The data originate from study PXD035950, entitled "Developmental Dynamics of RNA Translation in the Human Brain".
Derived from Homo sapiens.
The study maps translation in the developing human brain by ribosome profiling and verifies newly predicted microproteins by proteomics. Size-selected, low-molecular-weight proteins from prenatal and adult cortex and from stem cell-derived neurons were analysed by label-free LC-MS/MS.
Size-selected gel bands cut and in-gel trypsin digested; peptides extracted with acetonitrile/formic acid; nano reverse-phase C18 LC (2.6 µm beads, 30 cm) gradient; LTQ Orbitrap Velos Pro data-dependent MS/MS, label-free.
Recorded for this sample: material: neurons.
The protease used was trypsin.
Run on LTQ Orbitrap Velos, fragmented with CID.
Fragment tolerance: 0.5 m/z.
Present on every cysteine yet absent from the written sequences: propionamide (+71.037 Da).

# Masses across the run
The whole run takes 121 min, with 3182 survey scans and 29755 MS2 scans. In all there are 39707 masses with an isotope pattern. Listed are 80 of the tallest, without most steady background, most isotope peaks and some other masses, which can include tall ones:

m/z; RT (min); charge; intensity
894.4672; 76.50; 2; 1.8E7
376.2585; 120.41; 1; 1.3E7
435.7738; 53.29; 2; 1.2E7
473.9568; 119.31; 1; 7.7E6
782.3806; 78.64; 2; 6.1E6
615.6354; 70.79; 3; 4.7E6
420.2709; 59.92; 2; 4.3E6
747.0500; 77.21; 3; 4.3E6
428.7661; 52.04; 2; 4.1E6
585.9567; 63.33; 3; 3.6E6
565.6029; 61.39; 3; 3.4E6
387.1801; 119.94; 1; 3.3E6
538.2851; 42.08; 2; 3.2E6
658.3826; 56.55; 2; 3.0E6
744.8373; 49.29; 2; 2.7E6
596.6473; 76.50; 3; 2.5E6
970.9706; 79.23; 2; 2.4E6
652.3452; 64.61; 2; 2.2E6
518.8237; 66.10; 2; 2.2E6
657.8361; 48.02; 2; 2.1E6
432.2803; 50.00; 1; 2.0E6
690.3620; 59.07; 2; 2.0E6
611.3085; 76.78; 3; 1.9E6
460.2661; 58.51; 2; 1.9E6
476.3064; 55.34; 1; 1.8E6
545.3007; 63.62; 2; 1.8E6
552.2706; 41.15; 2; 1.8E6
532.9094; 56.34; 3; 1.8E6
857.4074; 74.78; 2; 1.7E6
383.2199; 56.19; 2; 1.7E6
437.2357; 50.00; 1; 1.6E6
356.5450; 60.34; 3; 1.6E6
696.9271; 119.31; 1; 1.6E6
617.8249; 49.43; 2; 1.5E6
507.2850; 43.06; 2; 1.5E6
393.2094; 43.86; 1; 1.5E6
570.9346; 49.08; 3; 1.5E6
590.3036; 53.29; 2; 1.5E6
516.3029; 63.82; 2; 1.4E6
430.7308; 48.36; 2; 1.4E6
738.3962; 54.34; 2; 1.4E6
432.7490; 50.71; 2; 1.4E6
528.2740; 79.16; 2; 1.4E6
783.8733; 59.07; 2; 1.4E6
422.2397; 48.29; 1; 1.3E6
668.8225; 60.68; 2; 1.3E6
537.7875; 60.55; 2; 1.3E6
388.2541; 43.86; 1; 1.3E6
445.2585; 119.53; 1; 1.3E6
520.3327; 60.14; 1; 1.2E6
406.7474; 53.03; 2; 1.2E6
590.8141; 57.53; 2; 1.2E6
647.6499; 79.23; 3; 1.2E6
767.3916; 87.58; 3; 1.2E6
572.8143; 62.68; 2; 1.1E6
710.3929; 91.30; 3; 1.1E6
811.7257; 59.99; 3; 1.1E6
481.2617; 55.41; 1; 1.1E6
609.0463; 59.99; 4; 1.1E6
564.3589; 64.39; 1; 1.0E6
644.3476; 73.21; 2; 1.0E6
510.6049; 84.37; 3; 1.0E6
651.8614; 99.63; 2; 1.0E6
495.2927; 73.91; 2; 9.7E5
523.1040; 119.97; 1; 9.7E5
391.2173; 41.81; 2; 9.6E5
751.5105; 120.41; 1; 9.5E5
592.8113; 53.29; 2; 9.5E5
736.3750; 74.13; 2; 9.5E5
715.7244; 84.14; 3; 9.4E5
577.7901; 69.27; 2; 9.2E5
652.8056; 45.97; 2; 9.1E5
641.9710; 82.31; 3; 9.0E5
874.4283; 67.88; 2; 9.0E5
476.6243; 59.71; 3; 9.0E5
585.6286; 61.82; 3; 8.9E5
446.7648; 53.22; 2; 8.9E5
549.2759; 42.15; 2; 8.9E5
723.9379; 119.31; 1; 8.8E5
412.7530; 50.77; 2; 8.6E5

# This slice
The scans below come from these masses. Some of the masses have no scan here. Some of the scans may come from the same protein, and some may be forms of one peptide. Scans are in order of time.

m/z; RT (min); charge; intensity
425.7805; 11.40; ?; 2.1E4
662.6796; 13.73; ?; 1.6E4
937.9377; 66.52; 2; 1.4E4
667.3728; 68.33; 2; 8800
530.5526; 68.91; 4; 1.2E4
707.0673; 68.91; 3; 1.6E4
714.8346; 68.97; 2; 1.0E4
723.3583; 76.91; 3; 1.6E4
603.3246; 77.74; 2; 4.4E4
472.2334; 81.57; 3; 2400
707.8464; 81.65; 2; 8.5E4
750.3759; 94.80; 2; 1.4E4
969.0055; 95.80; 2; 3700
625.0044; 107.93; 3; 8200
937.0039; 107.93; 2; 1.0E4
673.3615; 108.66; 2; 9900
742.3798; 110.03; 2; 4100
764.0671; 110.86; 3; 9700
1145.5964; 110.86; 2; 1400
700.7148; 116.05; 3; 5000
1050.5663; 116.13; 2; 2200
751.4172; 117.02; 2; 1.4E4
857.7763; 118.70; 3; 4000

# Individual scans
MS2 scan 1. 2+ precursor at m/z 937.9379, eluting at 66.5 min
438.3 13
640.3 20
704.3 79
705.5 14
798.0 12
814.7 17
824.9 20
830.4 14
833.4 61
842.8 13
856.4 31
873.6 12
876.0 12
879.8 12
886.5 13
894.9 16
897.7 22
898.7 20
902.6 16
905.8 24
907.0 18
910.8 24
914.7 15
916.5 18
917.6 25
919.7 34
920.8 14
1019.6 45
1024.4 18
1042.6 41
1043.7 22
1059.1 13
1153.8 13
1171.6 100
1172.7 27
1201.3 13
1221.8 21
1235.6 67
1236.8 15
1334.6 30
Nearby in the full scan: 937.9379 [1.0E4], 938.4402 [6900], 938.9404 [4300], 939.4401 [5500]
Peak labels: 704.3 is y6, 833.4 is y7, 1019.6 is y9, 1235.6 is y11, 1334.6 is y12, 640.3 is b6, 856.4 is b8, 1042.6 is b10, 1171.6 is b11, 705.5 is y6 M+1, 1043.7 is b10 M+1, 1172.7 is b11 M+1, 1236.8 is y11 M+1
Best hit: AQVEIVTDGEEPAEM[Oxidation]IQ, probable
Protein: Macrophage-capping protein (CAPG, P40121)

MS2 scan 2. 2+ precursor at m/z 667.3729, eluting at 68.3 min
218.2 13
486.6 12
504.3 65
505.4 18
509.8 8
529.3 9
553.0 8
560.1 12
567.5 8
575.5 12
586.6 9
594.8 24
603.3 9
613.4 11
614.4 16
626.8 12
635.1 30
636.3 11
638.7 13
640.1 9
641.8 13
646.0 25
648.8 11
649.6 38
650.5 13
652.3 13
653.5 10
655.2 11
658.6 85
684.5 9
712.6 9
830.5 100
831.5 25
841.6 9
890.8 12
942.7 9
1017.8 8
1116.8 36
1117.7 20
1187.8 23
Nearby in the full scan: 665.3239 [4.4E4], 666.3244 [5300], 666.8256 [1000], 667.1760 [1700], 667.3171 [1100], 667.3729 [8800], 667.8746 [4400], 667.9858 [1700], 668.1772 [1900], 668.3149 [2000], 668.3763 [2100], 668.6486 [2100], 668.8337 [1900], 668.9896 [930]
Peak labels: 218.2 is y2, 830.5 is y8, 504.3 is b4, 1017.8 is b9, 1116.8 is b10, 1187.8 is b11, 486.6 is b4-H2O, 658.6 is precursor-H2O^2, 505.4 is b4 M+1, 831.5 is y8 M+1, 1117.7 is b10 M+1
Best hit: KYLVPSDITVAQ, uncertain
Protein: Gamma-aminobutyric acid receptor-associated protein-like 2 (GABARAPL2, P60520), if the peptide is right

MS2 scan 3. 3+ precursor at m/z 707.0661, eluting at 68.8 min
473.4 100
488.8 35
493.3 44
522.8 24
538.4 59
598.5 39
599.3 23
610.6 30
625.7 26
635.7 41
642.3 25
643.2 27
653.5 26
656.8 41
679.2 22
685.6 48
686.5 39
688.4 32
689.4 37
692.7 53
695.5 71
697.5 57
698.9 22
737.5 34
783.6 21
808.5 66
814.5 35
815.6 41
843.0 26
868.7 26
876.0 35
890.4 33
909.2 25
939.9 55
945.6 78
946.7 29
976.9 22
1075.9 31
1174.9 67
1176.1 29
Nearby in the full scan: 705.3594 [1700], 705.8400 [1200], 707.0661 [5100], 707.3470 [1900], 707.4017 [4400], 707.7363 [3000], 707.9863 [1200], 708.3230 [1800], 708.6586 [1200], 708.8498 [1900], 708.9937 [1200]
Peak labels: 493.3 is y5, 737.5 is y7, 808.5 is y8, 945.6 is y9, 473.4 is y9^2, 522.8 is y10^2, 890.4 is y17^2, 939.9 is y18^2, 610.6 is b5, 976.9 is b9, 1075.9 is b10, 538.4 is b10^2, 1174.9 is b11, 656.8 is b12^2, 946.7 is y9 M+1, 1176.1 is b11 M+1
Best hit: LQVLRPGLVVVHAEDGTTSK, probable
Protein: ATP synthase F(1) complex subunit delta, mitochondrial (ATP5F1D, P30049)

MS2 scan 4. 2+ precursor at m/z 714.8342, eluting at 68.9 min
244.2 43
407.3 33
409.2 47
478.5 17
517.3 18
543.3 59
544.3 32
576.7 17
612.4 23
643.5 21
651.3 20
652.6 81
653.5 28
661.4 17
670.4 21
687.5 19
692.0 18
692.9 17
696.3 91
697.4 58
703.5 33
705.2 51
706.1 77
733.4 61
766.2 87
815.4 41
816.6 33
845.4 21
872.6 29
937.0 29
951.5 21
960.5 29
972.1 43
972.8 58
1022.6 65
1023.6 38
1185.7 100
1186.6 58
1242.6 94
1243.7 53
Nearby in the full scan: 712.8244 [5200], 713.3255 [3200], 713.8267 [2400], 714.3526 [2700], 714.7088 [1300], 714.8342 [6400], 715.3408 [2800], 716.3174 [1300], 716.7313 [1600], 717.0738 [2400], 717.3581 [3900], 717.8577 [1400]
Peak labels: 244.2 is y3, 407.3 is y4, 478.5 is y5, 696.3 is y7, 733.4 is b6, 951.5 is b8, 1022.6 is b9, 1185.7 is b10, 1242.6 is b11, 670.4 is b12^2, 661.4 is b12-H2O^2, 706.1 is precursor-H2O^2, 1023.6 is b9 M+1, 1186.6 is b10 M+1, 1243.7 is b11 M+1
Best hit: IHVYGYSMAYGPA, secure
Protein: 14 kDa phosphohistidine phosphatase (PHPT1, Q9NRX4)

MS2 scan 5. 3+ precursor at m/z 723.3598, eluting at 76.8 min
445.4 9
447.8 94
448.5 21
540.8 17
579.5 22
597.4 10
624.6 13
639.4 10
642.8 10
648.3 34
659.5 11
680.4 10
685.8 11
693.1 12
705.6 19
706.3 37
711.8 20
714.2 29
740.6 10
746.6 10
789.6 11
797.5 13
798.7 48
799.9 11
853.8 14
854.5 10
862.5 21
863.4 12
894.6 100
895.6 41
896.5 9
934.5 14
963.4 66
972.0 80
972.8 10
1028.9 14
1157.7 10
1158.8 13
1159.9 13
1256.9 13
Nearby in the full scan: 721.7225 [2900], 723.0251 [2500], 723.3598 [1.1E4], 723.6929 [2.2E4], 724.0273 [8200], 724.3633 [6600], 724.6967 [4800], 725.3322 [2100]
Peak labels: 797.5 is y7, 894.6 is y8, 447.8 is y8^2, 540.8 is y10^2, 597.4 is y11^2, 798.7 is y15^2, 862.5 is y16^2, 648.3 is y17^3, 445.4 is b3, 579.5 is b10-H2O^2, 895.6 is y8 M+1
Best hit: ILW[Dioxidation]QGTEDLSVPGVEHEAR, uncertain
Protein: Retinal rod rhodopsin-sensitive cGMP 3',5'-cyclic phosphodiesterase subunit delta (PDE6D, O43924), if the peptide is right

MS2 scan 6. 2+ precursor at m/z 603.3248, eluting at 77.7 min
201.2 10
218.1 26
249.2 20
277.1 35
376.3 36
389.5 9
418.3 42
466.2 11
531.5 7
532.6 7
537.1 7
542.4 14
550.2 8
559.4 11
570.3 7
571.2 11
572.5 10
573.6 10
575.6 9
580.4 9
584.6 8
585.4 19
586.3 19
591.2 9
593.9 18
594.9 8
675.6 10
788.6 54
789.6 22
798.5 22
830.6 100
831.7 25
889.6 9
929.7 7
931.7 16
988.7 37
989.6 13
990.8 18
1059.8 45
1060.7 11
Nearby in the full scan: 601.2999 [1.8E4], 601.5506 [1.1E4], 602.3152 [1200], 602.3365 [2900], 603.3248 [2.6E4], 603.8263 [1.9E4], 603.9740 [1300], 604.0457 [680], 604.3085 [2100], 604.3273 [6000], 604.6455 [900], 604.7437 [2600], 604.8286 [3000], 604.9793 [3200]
Peak labels: 218.1 is y2, 418.3 is y4, 531.5 is y5, 830.6 is y8, 929.7 is y9, 277.1 is b2, 376.3 is b3, 675.6 is b6, 788.6 is b7, 889.6 is b8, 988.7 is b9, 1059.8 is b10, 201.2 is y2-NH3, 542.4 is b5-H2O, 249.2 is a2, 532.6 is a5, 789.6 is b7 M+1, 831.7 is y8 M+1, 989.6 is b9 M+1, 1060.7 is b10 M+1
Best hit: YLVPSDITVAQ, secure
Protein: Gamma-aminobutyric acid receptor-associated protein-like 2 (GABARAPL2, P60520)

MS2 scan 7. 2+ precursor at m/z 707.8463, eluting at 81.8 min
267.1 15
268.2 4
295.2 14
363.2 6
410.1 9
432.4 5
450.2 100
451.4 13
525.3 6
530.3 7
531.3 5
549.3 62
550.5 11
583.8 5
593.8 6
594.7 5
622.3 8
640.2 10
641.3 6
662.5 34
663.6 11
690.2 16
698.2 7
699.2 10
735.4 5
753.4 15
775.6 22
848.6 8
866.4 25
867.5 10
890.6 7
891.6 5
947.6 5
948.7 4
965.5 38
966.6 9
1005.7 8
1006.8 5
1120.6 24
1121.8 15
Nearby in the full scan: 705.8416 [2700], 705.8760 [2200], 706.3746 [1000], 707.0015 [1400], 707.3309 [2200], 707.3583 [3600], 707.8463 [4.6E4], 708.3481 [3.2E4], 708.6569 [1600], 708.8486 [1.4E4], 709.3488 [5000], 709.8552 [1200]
Peak labels: 363.2 is y3, 450.2 is y4, 549.3 is y5, 662.5 is y6, 775.6 is y7, 890.6 is y8, 1005.7 is y9, 1120.6 is y10, 295.2 is b2, 410.1 is b3, 525.3 is b4, 640.2 is b5, 753.4 is b6, 866.4 is b7, 965.5 is b8, 432.4 is y4-H2O, 622.3 is b5-H2O, 735.4 is b6-H2O, 848.6 is b7-H2O, 947.6 is b8-H2O, 267.1 is a2, 699.2 is precursor-H2O^2, 451.4 is y4 M+1, 550.5 is y5 M+1, 663.6 is y6 M+1, 867.5 is b7 M+1, 966.6 is b8 M+1, 1006.8 is y9 M+1, 1121.8 is y10 M+1
Best hit: FFDDDLLVSTSR, secure
Protein: Retinal rod rhodopsin-sensitive cGMP 3',5'-cyclic phosphodiesterase subunit delta (PDE6D, O43924)

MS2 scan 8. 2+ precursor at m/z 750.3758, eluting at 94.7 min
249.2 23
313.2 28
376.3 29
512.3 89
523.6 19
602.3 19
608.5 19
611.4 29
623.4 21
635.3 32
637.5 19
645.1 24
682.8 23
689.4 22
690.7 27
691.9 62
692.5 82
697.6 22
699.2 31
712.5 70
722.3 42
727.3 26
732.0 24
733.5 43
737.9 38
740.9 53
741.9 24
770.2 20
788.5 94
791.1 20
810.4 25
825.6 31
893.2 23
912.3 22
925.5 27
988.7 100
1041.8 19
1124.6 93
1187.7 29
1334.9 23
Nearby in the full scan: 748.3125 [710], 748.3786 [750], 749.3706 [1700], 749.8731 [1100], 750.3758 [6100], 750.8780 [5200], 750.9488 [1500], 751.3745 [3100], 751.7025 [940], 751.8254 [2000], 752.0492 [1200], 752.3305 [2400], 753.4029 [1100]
Relative to scan 6, the neutral mass is about 294.10 Da heavier. Recurring here: scan 6's b3, b7 and b9. Shifted by that mass: that scan's y2 to 512.3 (y4 here), y4 to 712.5 (y6 here), y5 to 825.6 (y7 here), y8 to 1124.6 (y10 here).
Peak labels: 313.2 is y2, 512.3 is y4, 611.4 is y5, 712.5 is y6, 825.6 is y7, 1124.6 is y10, 376.3 is b3, 788.5 is b7, 988.7 is b9, 1187.7 is b11, 1334.9 is b12, 249.2 is a2, 740.9 is precursor-H2O^2
Best hit: YLVPSDITVAQFM[Oxidation], secure
Protein: Gamma-aminobutyric acid receptor-associated protein-like 2 (GABARAPL2, P60520)

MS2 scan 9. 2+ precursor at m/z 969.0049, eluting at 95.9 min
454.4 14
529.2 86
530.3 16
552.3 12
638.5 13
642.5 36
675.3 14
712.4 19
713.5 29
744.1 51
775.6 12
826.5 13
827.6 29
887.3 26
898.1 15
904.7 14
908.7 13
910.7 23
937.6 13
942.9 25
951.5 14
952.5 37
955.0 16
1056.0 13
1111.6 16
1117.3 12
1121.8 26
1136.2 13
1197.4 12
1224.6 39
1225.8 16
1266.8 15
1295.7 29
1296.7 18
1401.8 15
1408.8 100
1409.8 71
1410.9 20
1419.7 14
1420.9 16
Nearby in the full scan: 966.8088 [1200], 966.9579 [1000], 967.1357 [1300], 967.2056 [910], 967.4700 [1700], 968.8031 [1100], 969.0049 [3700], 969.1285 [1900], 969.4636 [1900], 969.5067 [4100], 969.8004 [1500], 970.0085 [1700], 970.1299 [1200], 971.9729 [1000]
Peak labels: 529.2 is y5, 642.5 is y6, 826.5 is y8, 1111.6 is b10, 1295.7 is b12, 1408.8 is b13, 713.5 is y7 or b6, 1224.6 is y12 or b11, 530.3 is y5 M+1, 1296.7 is b12 M+1, 1409.8 is b13 M+1
Best hit: SVHPYEVAEVIALPVEQG, favoured
Protein: Protein CutA (CUTA, O60888), if the peptide is right

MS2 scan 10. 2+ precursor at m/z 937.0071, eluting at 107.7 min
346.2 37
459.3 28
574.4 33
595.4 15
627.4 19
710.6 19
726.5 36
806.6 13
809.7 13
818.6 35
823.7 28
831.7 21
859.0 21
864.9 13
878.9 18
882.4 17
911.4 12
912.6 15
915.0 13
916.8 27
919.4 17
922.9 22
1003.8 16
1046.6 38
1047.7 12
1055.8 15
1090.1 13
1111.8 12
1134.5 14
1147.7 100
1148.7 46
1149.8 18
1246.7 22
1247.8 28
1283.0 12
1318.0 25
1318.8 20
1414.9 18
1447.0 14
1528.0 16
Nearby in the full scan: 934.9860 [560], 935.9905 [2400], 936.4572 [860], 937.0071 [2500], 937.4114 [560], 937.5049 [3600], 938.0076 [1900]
Peak labels: 346.2 is y4, 459.3 is y5, 574.4 is y6, 818.6 is y8, 1046.6 is y10, 1147.7 is y11, 1246.7 is y12, 1318.0 is y13, 1447.0 is y14, 627.4 is b6, 726.5 is b7, 1055.8 is b10, 1414.9 is b13, 1528.0 is b14, 809.7 is b8-H2O, 912.6 is a9, 1047.7 is y10 M+1, 1148.7 is y11 M+1, 1318.8 is y13 M+1
Best hit: LLAEEAVTLDMLDLGAAK, secure
Protein: ATP synthase F(1) complex subunit delta, mitochondrial (ATP5F1D, P30049)

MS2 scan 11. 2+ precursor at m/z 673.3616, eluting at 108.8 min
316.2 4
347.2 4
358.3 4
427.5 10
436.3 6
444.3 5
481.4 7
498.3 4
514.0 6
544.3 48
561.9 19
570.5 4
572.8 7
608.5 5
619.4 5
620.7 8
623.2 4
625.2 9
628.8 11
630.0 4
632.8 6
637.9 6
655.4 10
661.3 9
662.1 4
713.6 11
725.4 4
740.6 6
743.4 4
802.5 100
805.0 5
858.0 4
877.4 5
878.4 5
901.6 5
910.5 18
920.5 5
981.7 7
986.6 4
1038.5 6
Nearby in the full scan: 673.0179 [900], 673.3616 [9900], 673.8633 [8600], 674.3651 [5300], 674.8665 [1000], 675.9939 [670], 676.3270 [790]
Peak labels: 436.3 is y5, 802.5 is y9, 901.6 is y10, 544.3 is b5, 740.6 is b7, 910.5 is b9, 981.7 is b10, 1038.5 is b11, 347.2 is y4-H2O, 427.5 is b4-H2O, 623.2 is b6-H2O
Best hit: EAPFVPVGIAGFAA, probable
Protein: HIG1 domain family member 1A, mitochondrial (HIGD1A, Q9Y241)

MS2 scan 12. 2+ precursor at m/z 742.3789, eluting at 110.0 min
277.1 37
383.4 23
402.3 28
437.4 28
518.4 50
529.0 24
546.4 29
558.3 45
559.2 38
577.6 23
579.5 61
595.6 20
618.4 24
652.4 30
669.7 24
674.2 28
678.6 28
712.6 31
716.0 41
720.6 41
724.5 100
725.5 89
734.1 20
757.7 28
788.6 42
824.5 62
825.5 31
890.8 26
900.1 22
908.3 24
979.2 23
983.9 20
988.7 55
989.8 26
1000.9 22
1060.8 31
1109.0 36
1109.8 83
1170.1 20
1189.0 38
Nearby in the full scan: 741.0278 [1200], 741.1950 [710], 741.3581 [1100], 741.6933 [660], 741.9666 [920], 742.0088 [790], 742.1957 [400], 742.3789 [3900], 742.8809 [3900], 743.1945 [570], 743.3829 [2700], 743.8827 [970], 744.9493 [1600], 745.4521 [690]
Peak labels: 595.6 is y5, 1109.0 is y10, 277.1 is b2, 788.6 is b7, 988.7 is b9, 577.6 is y5-H2O, 678.6 is y6-H2O, 989.8 is b9 M+1
Best hit: YLVPSDITVAQFM, outside chance
Protein: Gamma-aminobutyric acid receptor-associated protein-like 2 (GABARAPL2, P60520), if the peptide is right

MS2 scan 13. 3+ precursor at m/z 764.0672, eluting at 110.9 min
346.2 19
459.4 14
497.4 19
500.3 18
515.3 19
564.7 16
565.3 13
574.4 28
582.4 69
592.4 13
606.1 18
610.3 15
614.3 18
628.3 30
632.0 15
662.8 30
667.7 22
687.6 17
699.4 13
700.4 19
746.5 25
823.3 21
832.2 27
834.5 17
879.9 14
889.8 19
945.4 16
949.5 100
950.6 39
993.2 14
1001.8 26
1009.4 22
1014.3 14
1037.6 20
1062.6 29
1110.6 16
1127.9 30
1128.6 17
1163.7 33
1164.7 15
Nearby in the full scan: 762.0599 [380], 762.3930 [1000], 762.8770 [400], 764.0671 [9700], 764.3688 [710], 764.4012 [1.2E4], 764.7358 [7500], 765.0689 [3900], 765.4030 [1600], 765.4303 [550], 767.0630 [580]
Relative to scan 10, this peptide measures about 417.18 Da heavier. Shared peaks include that scan's y4, y5 and y6.
Peak labels: 346.2 is y4, 459.4 is y5, 574.4 is y6, 687.6 is y7, 834.5 is y8, 949.5 is y9, 1062.6 is y10, 1163.7 is y11, 582.4 is y11^2, 632.0 is y12^2, 667.7 is y13^2, 832.2 is y16^2, 945.4 is y18^2, 1009.4 is y19^2, 515.3 is b5, 628.3 is b6, 699.4 is b7, 564.7 is b11^2, 1001.8 is b19^2, 497.4 is b5-H2O, 1110.6 is b11-NH3, 606.1 is b12-H2O^2, 950.6 is y9 M+1, 1164.7 is y11 M+1
Best hit: SSVQLLAEEAVTLDM[Oxidation]LDLGAAK, secure
Protein: ATP synthase F(1) complex subunit delta, mitochondrial (ATP5F1D, P30049)

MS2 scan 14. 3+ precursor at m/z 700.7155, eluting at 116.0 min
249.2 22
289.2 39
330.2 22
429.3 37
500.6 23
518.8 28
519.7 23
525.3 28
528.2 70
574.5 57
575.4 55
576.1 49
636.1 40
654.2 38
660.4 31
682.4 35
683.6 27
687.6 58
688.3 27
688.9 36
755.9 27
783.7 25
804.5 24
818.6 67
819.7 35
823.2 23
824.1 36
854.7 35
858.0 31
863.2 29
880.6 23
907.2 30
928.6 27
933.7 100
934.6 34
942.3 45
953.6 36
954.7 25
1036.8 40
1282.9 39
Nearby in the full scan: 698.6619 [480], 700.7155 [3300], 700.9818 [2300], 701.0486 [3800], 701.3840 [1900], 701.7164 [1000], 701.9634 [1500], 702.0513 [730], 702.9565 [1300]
Compared with scan 10, the neutral mass is about 227.13 Da heavier. The peaks in common include scan 10's y6 and y8. Shifted by that mass: that scan's b6 to 854.7 (b8 here), b7 to 953.6 (b9 here), b10 to 1282.9 (b12 here).
Peak labels: 289.2 is y3, 574.5 is y6, 687.6 is y7, 818.6 is y8, 933.7 is y9, 824.1 is y16^2, 880.6 is y17^2, 783.7 is b7, 854.7 is b8, 953.6 is b9, 528.2 is b10^2, 1282.9 is b12, 942.3 is b18^2, 518.8 is b10-H2O^2, 819.7 is y8 M+1, 934.6 is y9 M+1, 954.7 is b9 M+1
Best hit: VQLLAEEAVTLDMLDLGAAK, secure
Protein: ATP synthase F(1) complex subunit delta, mitochondrial (ATP5F1D, P30049)

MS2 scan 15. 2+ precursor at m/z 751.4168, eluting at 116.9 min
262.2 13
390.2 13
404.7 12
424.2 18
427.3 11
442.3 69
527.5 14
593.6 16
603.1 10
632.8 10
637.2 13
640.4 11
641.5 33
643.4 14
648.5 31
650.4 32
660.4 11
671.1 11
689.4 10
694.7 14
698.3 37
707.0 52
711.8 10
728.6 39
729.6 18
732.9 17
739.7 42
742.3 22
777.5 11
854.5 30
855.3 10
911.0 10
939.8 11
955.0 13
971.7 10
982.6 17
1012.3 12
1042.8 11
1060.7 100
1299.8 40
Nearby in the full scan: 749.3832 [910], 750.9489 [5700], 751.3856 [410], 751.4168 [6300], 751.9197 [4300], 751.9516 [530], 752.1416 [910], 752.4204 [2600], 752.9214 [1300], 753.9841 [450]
Peak labels: 648.5 is y7, 1060.7 is y11, 442.3 is b4, 640.4 is b6, 854.5 is b8, 982.6 is b10, 1299.8 is b13, 424.2 is b4-H2O, 742.3 is precursor-H2O^2
Best hit: QVDVPTLTGAFGILA, probable
Protein: ATP synthase F(1) complex subunit delta, mitochondrial (ATP5F1D, P30049)

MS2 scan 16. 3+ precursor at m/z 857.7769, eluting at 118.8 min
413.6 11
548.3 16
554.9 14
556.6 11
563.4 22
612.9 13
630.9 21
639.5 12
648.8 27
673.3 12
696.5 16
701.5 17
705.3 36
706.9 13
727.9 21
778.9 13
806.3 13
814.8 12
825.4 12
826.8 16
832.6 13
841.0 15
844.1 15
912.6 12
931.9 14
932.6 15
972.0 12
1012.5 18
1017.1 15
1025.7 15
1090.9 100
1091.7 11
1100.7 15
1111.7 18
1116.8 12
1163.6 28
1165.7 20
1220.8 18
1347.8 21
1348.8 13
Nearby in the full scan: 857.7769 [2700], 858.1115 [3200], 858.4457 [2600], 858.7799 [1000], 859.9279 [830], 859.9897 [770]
Peak labels: 1163.6 is y10, 1347.8 is y12, 1012.5 is b9, 1111.7 is b10, 556.6 is b10^2, 612.9 is b11^2, 648.8 is b12^2, 705.3 is b13^2, 931.9 is b17^2, 1017.1 is b19^2, 1090.9 is b20^2, 1220.8 is b22^2, 639.5 is b12-H2O^2, 1348.8 is y12 M+1
Best hit: SVHPYEVAEVIALPVEQGNFPYL, probable
Protein: Protein CutA (CUTA, O60888)

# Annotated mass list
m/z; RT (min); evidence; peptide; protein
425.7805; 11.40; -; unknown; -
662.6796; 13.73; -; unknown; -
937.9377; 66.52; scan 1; AQVEIVTDGEEPAEM[Oxidation]IQ; CAPG
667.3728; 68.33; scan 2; KYLVPSDITVAQ (uncertain); GABARAPL2, if the peptide is right
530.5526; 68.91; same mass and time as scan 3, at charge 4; LQVLRPGLVVVHAEDGTTSK; ATP5F1D
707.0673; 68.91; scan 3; LQVLRPGLVVVHAEDGTTSK; ATP5F1D
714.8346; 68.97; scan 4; IHVYGYSMAYGPA; PHPT1
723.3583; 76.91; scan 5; ILW[Dioxidation]QGTEDLSVPGVEHEAR (only a guess); PDE6D, if the peptide is right
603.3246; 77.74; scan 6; YLVPSDITVAQ; GABARAPL2
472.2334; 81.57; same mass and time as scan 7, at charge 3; FFDDDLLVSTSR; PDE6D
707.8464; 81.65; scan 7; FFDDDLLVSTSR; PDE6D
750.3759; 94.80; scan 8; YLVPSDITVAQFM[Oxidation]; GABARAPL2
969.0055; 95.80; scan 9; SVHPYEVAEVIALPVEQG (uncertain); CUTA, if the peptide is right
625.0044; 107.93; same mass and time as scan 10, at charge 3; LLAEEAVTLDMLDLGAAK; ATP5F1D
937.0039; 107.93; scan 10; LLAEEAVTLDMLDLGAAK; ATP5F1D
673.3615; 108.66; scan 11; EAPFVPVGIAGFAA; HIGD1A
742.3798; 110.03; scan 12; YLVPSDITVAQFM (only a guess); GABARAPL2, if the peptide is right
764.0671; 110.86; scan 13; SSVQLLAEEAVTLDM[Oxidation]LDLGAAK; ATP5F1D
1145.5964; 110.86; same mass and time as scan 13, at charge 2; SSVQLLAEEAVTLDM[Oxidation]LDLGAAK; ATP5F1D
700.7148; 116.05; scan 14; VQLLAEEAVTLDMLDLGAAK; ATP5F1D
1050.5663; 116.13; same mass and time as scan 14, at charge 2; VQLLAEEAVTLDMLDLGAAK; ATP5F1D
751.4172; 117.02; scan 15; QVDVPTLTGAFGILA; ATP5F1D
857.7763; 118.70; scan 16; SVHPYEVAEVIALPVEQGNFPYL; CUTA

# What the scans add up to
- Scans 3, 10, 13, 14 and 15: 5 peptides of ATP synthase F(1) complex subunit delta, mitochondrial (ATP5F1D, P30049). These scans cover residues 57-71, 77-96 and 110-131 of its 168 residues.
- Scans 6 and 8: 2 peptides of Gamma-aminobutyric acid receptor-associated protein-like 2 (GABARAPL2, P60520). These scans cover residues 49-61 of its 117 residues. Scans 2 and 12 may belong here too.